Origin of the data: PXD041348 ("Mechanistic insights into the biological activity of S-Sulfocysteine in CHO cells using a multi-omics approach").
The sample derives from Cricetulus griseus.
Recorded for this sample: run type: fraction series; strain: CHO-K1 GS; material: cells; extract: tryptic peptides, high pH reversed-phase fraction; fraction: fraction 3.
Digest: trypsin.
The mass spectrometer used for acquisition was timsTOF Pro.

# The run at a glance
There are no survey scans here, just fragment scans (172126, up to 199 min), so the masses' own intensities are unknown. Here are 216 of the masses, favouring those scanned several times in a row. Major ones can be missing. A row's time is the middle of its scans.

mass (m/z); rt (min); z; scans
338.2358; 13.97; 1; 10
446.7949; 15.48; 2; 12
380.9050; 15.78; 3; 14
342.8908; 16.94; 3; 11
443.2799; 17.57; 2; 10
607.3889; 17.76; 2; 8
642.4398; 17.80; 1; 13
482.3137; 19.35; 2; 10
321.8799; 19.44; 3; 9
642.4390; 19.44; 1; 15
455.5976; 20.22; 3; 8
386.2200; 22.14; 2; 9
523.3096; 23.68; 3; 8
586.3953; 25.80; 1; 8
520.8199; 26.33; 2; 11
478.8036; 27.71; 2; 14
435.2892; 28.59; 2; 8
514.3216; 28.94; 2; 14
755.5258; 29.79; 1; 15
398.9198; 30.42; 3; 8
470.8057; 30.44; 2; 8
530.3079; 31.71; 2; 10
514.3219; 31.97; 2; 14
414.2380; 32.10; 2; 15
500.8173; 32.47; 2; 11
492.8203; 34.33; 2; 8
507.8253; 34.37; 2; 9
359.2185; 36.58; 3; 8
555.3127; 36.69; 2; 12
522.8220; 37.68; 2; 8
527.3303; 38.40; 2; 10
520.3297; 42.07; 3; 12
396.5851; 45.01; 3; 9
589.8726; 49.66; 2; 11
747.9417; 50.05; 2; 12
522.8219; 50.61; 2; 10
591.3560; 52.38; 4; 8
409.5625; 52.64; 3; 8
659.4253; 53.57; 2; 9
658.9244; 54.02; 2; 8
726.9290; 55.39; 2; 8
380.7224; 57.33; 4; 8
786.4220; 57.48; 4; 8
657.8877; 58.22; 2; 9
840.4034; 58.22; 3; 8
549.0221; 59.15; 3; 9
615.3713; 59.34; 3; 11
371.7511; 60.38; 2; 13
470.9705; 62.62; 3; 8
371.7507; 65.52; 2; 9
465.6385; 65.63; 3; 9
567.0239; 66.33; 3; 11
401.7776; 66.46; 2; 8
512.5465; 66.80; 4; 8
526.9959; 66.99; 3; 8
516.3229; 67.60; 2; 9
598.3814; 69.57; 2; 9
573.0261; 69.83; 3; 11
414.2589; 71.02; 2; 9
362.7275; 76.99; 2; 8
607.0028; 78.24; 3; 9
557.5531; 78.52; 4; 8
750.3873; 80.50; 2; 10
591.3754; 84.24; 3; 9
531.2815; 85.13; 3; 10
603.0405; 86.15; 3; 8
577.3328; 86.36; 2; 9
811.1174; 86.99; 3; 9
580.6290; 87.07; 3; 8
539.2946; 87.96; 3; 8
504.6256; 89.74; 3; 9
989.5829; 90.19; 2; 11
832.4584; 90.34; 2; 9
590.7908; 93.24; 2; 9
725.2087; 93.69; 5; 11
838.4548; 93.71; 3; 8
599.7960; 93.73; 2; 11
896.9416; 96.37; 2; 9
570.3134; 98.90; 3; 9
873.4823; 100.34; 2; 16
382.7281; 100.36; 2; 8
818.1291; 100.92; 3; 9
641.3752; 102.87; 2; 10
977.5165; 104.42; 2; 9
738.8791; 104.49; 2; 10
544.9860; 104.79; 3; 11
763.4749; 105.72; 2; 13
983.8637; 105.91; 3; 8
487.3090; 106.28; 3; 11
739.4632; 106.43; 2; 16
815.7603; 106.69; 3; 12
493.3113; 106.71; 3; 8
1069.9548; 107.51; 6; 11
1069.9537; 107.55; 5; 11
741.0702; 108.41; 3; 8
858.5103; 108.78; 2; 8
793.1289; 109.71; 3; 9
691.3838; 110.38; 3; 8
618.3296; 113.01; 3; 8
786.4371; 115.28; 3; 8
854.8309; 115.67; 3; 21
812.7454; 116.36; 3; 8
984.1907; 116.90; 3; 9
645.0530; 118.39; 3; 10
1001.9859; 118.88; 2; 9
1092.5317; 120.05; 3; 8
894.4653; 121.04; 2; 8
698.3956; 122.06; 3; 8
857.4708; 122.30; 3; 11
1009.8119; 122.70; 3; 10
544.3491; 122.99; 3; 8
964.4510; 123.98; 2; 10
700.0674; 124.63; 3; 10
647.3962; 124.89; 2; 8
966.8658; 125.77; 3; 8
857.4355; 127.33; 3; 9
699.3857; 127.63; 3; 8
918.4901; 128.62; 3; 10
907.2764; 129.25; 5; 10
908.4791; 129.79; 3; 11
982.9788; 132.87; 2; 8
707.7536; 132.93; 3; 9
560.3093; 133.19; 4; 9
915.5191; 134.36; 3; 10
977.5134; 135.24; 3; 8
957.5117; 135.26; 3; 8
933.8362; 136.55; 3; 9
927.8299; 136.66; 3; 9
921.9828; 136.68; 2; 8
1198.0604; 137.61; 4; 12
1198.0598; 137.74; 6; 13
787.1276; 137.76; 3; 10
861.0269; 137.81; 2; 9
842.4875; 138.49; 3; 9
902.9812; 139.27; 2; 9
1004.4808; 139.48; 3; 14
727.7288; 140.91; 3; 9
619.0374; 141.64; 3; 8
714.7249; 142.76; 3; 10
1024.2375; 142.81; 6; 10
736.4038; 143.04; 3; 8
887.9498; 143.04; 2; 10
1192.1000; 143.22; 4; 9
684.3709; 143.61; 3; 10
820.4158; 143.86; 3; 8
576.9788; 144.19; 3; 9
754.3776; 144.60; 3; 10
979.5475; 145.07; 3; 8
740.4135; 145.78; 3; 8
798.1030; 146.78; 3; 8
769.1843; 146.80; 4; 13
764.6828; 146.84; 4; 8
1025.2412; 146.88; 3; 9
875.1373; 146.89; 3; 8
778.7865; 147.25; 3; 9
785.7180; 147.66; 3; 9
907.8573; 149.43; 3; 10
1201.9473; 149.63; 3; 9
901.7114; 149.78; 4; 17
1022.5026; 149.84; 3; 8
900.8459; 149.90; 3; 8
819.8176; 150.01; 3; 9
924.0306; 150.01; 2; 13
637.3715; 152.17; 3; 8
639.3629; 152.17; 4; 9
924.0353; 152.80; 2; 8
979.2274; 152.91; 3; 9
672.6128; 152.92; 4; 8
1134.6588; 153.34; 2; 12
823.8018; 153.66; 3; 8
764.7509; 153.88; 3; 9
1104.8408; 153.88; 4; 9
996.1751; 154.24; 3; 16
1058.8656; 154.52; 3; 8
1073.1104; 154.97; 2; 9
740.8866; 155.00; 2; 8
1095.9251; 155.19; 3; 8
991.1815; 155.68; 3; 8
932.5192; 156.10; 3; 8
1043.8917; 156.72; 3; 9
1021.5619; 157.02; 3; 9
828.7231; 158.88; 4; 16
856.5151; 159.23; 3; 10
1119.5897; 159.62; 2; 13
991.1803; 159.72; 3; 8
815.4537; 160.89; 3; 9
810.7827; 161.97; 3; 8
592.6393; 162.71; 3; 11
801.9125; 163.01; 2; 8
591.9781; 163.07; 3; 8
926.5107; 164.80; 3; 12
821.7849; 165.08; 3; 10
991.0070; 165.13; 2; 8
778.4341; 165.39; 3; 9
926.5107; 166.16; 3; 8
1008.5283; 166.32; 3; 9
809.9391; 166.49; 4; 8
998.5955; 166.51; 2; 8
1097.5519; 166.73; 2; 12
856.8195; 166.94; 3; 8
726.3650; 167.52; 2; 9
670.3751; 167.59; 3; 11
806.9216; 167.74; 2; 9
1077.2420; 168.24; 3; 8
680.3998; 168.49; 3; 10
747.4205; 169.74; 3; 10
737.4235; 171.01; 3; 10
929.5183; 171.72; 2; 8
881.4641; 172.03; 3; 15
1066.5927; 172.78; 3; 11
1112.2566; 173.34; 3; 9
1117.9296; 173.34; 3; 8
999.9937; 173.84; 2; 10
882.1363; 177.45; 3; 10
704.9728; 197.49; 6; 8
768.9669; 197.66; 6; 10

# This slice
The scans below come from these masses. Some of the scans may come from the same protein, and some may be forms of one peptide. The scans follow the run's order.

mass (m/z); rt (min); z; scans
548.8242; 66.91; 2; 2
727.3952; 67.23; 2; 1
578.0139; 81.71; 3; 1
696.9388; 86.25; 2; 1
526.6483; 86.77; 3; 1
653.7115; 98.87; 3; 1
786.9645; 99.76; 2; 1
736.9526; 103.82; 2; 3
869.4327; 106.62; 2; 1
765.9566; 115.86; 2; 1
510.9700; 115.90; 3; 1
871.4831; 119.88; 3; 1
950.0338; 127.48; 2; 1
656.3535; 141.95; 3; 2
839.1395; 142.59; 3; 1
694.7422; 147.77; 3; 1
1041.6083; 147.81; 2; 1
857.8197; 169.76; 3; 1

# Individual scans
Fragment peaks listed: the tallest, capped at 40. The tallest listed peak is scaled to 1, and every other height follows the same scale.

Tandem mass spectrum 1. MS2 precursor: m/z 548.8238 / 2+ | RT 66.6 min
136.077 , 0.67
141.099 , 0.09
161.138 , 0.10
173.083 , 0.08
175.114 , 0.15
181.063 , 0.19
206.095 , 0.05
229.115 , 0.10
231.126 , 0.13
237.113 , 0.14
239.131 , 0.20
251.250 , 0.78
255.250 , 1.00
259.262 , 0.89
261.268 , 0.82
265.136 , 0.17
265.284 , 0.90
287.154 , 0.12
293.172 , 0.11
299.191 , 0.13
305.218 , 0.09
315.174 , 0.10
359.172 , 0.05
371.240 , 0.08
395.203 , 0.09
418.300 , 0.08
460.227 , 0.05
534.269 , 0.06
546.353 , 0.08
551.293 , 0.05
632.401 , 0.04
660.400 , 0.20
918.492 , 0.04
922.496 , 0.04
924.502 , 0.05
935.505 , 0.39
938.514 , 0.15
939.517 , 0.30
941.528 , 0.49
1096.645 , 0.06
Matches: none found

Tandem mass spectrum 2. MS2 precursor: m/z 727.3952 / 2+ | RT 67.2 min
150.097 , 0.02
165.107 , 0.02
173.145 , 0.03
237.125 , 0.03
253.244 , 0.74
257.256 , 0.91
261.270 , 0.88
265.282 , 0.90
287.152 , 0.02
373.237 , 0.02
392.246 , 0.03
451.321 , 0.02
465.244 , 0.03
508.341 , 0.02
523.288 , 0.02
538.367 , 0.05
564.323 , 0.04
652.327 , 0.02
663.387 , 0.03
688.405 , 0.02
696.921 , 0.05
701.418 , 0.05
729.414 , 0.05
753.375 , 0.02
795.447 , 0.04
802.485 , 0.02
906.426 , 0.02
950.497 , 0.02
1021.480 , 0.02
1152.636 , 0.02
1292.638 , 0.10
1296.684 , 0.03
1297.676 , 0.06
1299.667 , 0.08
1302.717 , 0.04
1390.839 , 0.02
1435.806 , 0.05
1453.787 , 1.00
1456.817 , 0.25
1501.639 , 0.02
Matches: {"[+304.2071]-SMETYSK[+304.2071]": "highly likely"}
From: Probable ATP-dependent RNA helicase DDX46 (I79_003884, G3H160)
Assignments:
- b1, 392.25
- y1, 451.32
- b2, 523.29
- b3, 652.33
- y3, 701.42
- b4, 753.38
- precursor, 1453.79

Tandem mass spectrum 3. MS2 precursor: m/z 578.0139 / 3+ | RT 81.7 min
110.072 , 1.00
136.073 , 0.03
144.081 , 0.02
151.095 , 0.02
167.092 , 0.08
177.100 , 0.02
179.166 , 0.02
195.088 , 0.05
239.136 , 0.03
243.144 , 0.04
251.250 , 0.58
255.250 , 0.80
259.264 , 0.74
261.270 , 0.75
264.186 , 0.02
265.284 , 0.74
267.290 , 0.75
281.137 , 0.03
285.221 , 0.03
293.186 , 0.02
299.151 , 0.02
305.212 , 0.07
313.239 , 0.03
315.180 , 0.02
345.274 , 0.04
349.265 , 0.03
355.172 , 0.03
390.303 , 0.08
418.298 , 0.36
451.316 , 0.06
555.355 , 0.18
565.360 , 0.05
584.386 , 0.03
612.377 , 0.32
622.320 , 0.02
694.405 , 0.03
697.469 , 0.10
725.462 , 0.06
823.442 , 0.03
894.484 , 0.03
Matches: {"[+304.2071]-IHGIIAEENK[+304.2071]": "almost certain"}
From: TBC1 domain family member 9B (Tbc1d9b, A0A9J7GGA0)
Assignments:
- immonium H, 110.07
- tag ion, 305.21
- a1, 390.30
- b1, 418.30
- y1, 451.32
- b2, 555.36
- y2, 565.36
- a3, 584.39
- b3, 612.38
- y3, 694.41
- a4, 697.47
- b4, 725.46
- y4, 823.44
- y5, 894.48

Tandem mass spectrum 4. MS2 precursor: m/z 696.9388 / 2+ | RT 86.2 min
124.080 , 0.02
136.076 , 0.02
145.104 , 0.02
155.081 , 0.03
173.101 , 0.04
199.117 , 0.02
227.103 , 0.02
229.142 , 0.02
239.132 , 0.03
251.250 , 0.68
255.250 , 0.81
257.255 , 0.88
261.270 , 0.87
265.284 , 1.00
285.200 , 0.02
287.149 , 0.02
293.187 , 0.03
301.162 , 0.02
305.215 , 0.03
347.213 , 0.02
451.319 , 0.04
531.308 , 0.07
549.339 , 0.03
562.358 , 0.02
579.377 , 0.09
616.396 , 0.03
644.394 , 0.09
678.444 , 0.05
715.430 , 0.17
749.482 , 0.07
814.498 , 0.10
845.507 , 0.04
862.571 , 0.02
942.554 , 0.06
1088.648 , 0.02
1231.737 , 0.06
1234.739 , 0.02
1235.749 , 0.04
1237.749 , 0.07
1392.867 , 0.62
Matches: {"[+304.2071]-PELAVQK[+304.2071]": "highly likely"}
From: 26S proteasome non-ATPase regulatory subunit 7 (Psmd7, G3I018)
Assignments:
- tag ion, 305.22
- y1, 451.32
- b2, 531.31
- y2, 579.38
- a3, 616.40
- b3, 644.39
- y3, 678.44
- b4, 715.43
- y4, 749.48
- b5, 814.50
- y5, 862.57
- b6, 942.55
- precursor, 1392.87

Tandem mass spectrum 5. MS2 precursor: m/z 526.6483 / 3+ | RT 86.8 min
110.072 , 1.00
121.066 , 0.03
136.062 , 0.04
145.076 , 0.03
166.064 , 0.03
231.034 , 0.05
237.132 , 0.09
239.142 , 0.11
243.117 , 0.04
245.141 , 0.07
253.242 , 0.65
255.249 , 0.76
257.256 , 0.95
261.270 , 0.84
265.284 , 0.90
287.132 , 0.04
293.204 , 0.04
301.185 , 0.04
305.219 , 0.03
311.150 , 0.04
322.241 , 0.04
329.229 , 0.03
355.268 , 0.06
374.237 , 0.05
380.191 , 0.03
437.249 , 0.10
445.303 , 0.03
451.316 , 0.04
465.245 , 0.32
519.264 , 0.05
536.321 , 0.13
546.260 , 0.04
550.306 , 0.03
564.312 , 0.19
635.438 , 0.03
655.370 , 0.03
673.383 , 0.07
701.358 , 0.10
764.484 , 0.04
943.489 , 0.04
Matches: {"[+304.2071]-C[+57.0215]VHLEALK[+304.2071]": "almost certain"}
From: Conserved oligomeric Golgi complex subunit 7 (Cog7, A0A8C2N0L6)
Assignments:
- immonium H, 110.07
- y4-NH3++, 374.24
- int. HLE, 380.19
- a1, 437.25
- y1, 451.32
- b1, 465.25
- a2, 536.32
- b2, 564.31
- y3, 635.44
- a3, 673.38
- y4, 764.48
- b5, 943.49

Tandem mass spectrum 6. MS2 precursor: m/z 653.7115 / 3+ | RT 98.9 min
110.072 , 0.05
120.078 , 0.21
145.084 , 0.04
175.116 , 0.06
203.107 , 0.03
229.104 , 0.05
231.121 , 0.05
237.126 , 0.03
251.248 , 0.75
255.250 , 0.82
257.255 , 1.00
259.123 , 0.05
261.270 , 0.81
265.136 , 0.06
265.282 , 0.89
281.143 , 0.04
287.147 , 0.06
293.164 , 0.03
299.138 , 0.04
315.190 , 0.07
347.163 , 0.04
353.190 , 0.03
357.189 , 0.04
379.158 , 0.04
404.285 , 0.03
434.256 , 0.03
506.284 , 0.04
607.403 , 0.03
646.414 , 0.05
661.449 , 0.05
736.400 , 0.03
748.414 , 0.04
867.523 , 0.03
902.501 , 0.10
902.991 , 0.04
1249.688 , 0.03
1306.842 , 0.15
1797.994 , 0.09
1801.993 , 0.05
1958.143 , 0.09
Matches: {"[+304.2071]-ELNSFLESQK[+304.2071]R": "highly likely"}
From: non-specific serine/threonine protein kinase (Taok1, A0A9J7GD76)
Assignments:
- immonium F, 120.08
- y1, 175.12
- b1, 434.26
- b4, 748.41

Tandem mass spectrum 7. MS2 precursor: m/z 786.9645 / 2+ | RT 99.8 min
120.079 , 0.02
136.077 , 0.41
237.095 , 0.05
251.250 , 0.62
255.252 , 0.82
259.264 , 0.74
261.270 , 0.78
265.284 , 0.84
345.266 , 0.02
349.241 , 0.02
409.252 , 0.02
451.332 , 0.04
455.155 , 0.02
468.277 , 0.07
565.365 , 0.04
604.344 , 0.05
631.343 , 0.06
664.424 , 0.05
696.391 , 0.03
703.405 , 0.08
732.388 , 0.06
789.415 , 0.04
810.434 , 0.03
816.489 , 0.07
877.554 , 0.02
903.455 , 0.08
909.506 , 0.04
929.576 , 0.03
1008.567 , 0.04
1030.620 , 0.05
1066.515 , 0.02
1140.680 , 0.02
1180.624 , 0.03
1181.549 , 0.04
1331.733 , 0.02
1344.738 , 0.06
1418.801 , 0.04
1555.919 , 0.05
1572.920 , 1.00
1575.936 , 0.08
Matches: {"[+304.2071]-YLDNVVNK[+304.2071]": "highly likely"}
From: TBC1 domain family member 9B (Tbc1d9b, A0A9J7GGA0)
Assignments:
- immonium Y, 136.08
- b1, 468.28
- y2, 565.37
- y3, 664.42
- b3, 696.39
- b4, 810.43
- y5, 877.55
- b5, 909.51
- b6, 1008.57
- precursor, 1572.92

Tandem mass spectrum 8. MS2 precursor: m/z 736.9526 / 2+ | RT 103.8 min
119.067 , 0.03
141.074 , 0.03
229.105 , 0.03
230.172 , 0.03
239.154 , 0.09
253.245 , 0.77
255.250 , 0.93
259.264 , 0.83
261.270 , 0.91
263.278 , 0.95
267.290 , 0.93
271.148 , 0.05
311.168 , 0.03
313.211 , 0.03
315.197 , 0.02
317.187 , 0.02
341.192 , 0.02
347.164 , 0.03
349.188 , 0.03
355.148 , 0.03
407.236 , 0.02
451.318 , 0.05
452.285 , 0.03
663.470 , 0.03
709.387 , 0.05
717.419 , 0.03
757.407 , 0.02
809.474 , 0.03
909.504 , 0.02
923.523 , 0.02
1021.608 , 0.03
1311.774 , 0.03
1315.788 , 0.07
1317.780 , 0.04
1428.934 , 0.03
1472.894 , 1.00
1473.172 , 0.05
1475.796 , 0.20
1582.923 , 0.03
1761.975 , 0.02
Matches: {"[+304.2071]-FEGATVLK[+304.2071]": "highly likely"}
From: procollagen-proline 3-dioxygenase (P3h2, A0A8C2MV81)
Assignments:
- y1, 451.32
- b1, 452.29
- y3, 663.47
- b4, 709.39
- b6, 909.50
- y7, 1021.61
- precursor, 1472.89

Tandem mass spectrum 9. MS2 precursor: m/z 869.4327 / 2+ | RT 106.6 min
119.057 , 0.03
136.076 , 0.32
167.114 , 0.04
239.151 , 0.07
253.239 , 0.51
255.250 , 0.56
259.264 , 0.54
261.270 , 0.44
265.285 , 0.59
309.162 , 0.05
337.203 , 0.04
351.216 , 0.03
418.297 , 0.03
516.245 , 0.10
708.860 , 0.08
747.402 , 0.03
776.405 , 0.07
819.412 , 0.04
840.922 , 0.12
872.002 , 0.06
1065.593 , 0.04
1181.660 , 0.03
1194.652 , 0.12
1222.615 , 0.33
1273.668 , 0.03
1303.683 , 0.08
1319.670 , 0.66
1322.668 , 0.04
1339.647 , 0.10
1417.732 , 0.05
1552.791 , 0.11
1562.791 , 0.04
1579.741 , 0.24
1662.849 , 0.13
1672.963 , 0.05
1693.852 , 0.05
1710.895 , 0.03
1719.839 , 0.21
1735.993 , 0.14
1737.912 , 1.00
Matches: not identified

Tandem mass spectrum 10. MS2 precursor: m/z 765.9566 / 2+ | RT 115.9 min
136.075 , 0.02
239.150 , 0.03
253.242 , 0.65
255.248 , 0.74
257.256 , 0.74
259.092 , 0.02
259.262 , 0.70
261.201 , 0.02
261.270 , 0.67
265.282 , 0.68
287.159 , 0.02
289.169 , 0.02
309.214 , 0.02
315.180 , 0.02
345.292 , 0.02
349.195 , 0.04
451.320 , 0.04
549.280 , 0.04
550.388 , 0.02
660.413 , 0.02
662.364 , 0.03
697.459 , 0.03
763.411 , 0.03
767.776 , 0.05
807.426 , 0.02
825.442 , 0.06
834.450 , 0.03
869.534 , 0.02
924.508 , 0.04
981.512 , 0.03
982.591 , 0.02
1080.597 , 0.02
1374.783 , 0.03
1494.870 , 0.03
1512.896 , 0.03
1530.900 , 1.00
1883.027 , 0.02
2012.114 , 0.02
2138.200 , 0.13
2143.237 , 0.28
Matches: {"[+304.2071]-EDLTAFVK[+304.2071]": "highly likely"}
From: procollagen-proline 3-dioxygenase (P3h2, A0A8C2MV81)
Assignments:
- y1, 451.32
- b2, 549.28
- y2, 550.39
- b3, 662.36
- y3, 697.46
- b4, 763.41
- b5, 834.45
- y5, 869.53
- b6, 981.51
- b7, 1080.60
- precursor, 1530.90

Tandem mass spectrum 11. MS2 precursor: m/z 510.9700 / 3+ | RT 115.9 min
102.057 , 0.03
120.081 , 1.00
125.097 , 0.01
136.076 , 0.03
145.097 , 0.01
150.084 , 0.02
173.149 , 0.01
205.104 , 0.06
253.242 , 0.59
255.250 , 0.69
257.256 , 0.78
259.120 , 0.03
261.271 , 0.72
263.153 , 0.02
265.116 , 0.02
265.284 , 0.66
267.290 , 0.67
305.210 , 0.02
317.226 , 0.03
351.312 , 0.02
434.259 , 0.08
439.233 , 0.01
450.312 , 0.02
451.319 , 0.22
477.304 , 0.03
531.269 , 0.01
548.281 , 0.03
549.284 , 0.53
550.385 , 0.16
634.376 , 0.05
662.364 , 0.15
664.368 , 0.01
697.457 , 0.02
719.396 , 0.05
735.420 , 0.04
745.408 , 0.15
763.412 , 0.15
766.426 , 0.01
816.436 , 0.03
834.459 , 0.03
The same neutral mass as scan 10, in a different charge state and at about the same time. Recurring here: that scan's b2, b3, b4, b5, y1, y2 and y3.
Matches: {"[+304.2071]-EDLTAFVK[+304.2071]": "almost certain"}
From: procollagen-proline 3-dioxygenase (P3h2, A0A8C2MV81)
Assignments:
- immonium F, 120.08
- b1, 434.26
- y1, 451.32
- b2-H2O, 531.27
- b2, 549.28
- y2, 550.39
- a3, 634.38
- b3, 662.36
- y3, 697.46
- a4, 735.42
- b4-H2O, 745.41
- b4, 763.41
- b5-H2O, 816.44
- b5, 834.46

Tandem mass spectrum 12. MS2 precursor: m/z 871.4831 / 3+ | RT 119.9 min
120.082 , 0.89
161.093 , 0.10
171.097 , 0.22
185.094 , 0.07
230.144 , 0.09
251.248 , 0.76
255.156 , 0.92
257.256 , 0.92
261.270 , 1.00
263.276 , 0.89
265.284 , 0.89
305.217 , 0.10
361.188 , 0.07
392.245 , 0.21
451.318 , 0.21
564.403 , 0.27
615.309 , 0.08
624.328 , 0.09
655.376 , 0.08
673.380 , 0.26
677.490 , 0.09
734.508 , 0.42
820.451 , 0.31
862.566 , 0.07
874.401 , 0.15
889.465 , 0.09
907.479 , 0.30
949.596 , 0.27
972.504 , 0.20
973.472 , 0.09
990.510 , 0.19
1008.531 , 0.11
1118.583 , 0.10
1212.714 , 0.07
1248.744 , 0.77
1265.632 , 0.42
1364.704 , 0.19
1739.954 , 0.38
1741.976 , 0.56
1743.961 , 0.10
Matches: {"[+304.2071]-SPPSFSTQEVPTTSQGLLK[+304.2071]": "almost certain"}
From: TBC1 domain family member 9B (Tbc1d9b, A0A9J7GGA0)
Assignments:
- immonium F, 120.08
- b1, 392.25
- y1, 451.32
- y2, 564.40
- b4-H2O, 655.38
- b4, 673.38
- y3, 677.49
- y4, 734.51
- b5, 820.45
- y5, 862.57
- b6-H2O, 889.47
- b6, 907.48
- y6, 949.60
- b7-H2O, 990.51
- b7, 1008.53
- b8-H2O, 1118.58
- y9, 1248.74
- b9, 1265.63
- b10, 1364.70

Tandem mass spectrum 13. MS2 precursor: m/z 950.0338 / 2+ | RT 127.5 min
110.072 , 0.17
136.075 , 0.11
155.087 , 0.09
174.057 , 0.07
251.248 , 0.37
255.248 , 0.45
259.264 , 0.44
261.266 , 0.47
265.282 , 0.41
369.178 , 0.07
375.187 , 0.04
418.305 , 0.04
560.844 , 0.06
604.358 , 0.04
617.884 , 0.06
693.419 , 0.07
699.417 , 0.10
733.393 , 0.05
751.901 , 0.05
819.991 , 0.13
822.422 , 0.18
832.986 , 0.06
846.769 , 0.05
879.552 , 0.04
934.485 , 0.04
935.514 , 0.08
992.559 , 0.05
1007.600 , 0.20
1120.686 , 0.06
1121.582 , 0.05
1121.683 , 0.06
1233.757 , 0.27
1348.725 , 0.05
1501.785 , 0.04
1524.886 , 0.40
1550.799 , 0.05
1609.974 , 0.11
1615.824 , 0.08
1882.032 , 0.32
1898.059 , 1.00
Matches: {"[+304.2071]-LPINHQIIYQLQD": "almost certain"}
From: 26S proteasome non-ATPase regulatory subunit 7 (Psmd7, G3I018)
Assignments:
- immonium H, 110.07
- immonium Y, 136.08
- y3, 375.19
- b1, 418.31
- b7++, 560.84
- b5, 879.55
- b6, 1007.60
- b7, 1120.69
- b7 isotope, 1121.68
- b8, 1233.76
- b10, 1524.89

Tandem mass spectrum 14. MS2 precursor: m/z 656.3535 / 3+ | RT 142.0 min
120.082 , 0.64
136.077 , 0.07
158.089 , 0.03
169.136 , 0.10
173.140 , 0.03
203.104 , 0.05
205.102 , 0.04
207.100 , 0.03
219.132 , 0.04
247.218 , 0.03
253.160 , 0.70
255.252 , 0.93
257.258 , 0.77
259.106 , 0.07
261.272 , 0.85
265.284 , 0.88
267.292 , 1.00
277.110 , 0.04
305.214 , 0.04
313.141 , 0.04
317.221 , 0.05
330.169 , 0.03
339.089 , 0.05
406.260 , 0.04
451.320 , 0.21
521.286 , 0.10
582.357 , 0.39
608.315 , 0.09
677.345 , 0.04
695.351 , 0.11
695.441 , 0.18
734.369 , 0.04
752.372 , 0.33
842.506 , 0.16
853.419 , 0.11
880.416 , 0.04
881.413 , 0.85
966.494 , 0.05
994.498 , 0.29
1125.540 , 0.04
Matches: {"[+304.2071]-TDSSGELMFLMK[+304.2071]": "almost certain"}
From: Chromobox protein-like 3 (I79_004410, G3H2J7)
Assignments:
- immonium F, 120.08
- tag ion, 305.21
- b1, 406.26
- y1, 451.32
- b2, 521.29
- y2, 582.36
- b3, 608.32
- b4-H2O, 677.35
- b4, 695.35
- y3, 695.44
- b5, 752.37
- y4, 842.51
- a6, 853.42
- b6, 881.41
- b7, 994.50
- b8, 1125.54

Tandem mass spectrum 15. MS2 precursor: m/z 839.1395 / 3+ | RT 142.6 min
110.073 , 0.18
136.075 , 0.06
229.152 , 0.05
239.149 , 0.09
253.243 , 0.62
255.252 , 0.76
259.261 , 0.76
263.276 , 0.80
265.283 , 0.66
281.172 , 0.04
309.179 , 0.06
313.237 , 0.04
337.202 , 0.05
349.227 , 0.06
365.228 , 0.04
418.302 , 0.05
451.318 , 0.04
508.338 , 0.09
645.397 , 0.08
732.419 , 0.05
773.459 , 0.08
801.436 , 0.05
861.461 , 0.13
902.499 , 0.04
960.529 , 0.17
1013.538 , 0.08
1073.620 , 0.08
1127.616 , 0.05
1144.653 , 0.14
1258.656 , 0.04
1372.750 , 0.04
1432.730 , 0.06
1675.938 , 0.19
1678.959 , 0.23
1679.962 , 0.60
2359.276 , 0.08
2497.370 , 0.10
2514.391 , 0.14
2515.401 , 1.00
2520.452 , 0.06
Matches: {"[+304.2071]-IQADEVIAILDQEQHGK[+304.2071]": "almost certain"}
From: procollagen-proline 3-dioxygenase (P3h2, A0A8C2MV81)
Assignments:
- immonium H, 110.07
- b1, 418.30
- y1, 451.32
- y2, 508.34
- y3, 645.40
- b4, 732.42
- y4, 773.46
- b5, 861.46
- y5, 902.50
- b6, 960.53
- y6-NH3, 1013.54
- b7, 1073.62
- b8-NH3, 1127.62
- b8, 1144.65
- y8, 1258.66
- precursor, 2515.40

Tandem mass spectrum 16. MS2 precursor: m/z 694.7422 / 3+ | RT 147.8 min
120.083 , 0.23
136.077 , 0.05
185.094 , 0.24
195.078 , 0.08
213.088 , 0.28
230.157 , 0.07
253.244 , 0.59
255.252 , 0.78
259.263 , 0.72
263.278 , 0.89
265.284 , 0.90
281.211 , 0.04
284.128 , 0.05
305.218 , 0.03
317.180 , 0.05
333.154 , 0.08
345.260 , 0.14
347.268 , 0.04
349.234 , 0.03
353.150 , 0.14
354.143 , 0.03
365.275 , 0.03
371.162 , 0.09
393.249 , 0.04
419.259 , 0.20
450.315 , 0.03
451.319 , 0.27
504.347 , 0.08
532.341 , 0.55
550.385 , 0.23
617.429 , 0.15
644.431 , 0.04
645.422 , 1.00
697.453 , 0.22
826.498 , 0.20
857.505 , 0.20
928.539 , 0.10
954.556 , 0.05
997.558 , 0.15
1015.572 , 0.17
Matches: {"[+304.2071]-NLLPDASLQEFVK[+304.2071]": "almost certain"}
From: 26S proteasome non-ATPase regulatory subunit 7 (Psmd7, G3I018)
Assignments:
- immonium F, 120.08
- int. PD, 213.09
- y3++, 349.23
- b1, 419.26
- y1, 451.32
- a2, 504.35
- b2, 532.34
- y2, 550.39
- a3, 617.43
- b3, 645.42
- y3, 697.45
- y4, 826.50
- b5, 857.51
- b6, 928.54
- y5, 954.56
- b7-H2O, 997.56
- b7, 1015.57

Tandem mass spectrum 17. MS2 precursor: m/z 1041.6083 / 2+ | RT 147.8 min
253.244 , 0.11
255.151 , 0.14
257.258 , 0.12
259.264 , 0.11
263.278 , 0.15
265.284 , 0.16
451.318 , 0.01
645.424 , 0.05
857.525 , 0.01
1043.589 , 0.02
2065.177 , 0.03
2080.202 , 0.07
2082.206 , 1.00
Matches: {"[+304.2071]-NLLPDASLQEFVK[+304.2071]": "about even"}
From: 26S proteasome non-ATPase regulatory subunit 7 (Psmd7, G3I018), if the peptide is right
Assignments:
- y1, 451.32
- b3, 645.42
- precursor, 2082.21

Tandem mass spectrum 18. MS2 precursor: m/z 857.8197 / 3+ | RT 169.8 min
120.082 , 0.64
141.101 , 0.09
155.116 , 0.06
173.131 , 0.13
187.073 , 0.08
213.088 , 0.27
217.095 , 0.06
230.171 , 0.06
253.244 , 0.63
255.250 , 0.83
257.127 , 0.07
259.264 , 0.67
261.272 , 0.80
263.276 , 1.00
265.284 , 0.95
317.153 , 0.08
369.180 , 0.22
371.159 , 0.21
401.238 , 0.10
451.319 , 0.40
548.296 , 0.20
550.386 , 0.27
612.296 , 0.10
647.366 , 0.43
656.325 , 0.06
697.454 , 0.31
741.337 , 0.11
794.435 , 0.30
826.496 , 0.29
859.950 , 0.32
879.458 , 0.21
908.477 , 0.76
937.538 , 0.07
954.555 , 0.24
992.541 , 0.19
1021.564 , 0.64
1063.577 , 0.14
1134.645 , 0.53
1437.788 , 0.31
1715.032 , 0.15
Relative to scan 16, this peptide measures about 489.23 Da heavier. Shared peaks include scan 16's y1, y2, y3, y4 and y5. Shifted by that mass: that scan's b1 to 908.48 (b5 here), b2 to 1021.56 (b6 here), b3 to 1134.65 (b7 here).
Matches: {"[+304.2071]-QDVFNLLPDASLQEFVK[+304.2071]": "almost certain"}
From: 26S proteasome non-ATPase regulatory subunit 7 (Psmd7, G3I018)
Assignments:
- immonium F, 120.08
- int. PD, 213.09
- y1, 451.32
- b2, 548.30
- y2, 550.39
- int. PDASLQ, 612.30
- b3, 647.37
- y3, 697.45
- b4, 794.44
- y4, 826.50
- b5, 908.48
- y5, 954.56
- b6, 1021.56
- b7, 1134.65
- y10, 1437.79

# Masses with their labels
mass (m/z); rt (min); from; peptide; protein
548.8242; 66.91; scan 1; unknown; -
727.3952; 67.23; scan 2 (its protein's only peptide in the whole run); [+304.2071]-SMETYSK[+304.2071]; Probable ATP-dependent RNA helicase DDX46 (G3H160) (rests on one peptide)
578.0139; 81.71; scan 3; [+304.2071]-IHGIIAEENK[+304.2071]; Tbc1d9b
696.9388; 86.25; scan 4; [+304.2071]-PELAVQK[+304.2071]; Psmd7
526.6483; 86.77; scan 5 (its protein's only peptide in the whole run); [+304.2071]-C[+57.0215]VHLEALK[+304.2071]; Cog7 (rests on one peptide)
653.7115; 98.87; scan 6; [+304.2071]-ELNSFLESQK[+304.2071]R; Taok1
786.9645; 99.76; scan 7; [+304.2071]-YLDNVVNK[+304.2071]; Tbc1d9b
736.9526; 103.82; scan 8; [+304.2071]-FEGATVLK[+304.2071]; P3h2
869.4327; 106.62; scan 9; unknown; -
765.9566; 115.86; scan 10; [+304.2071]-EDLTAFVK[+304.2071]; P3h2
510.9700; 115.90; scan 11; [+304.2071]-EDLTAFVK[+304.2071]; P3h2
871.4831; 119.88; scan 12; [+304.2071]-SPPSFSTQEVPTTSQGLLK[+304.2071]; Tbc1d9b
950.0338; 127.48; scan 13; [+304.2071]-LPINHQIIYQLQD; Psmd7
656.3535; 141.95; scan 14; [+304.2071]-TDSSGELMFLMK[+304.2071]; Chromobox protein-like 3 (G3H2J7)
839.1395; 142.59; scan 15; [+304.2071]-IQADEVIAILDQEQHGK[+304.2071]; P3h2
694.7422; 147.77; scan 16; [+304.2071]-NLLPDASLQEFVK[+304.2071]; Psmd7
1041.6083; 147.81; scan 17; [+304.2071]-NLLPDASLQEFVK[+304.2071] (uncertain); Psmd7, if the peptide is right
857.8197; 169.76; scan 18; [+304.2071]-QDVFNLLPDASLQEFVK[+304.2071]; Psmd7

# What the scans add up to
- Scans 3, 7 and 12: 3 peptides of TBC1 domain family member 9B (Tbc1d9b, A0A9J7GGA0). These scans cover residues 115-124, 440-458 and 731-738 of its 1264 residues.
- Scans 4, 13, 16 and 18: 4 peptides of 26S proteasome non-ATPase regulatory subunit 7 (Psmd7, G3I018). These scans cover residues 2-8 and 220-247 of its 320 residues. Scan 17 may belong here too.
- Scans 8, 10, 11 and 15: 3 peptides of procollagen-proline 3-dioxygenase (P3h2, A0A8C2MV81). These scans cover residues 362-369, 502-509 and 677-693 of its 704 residues.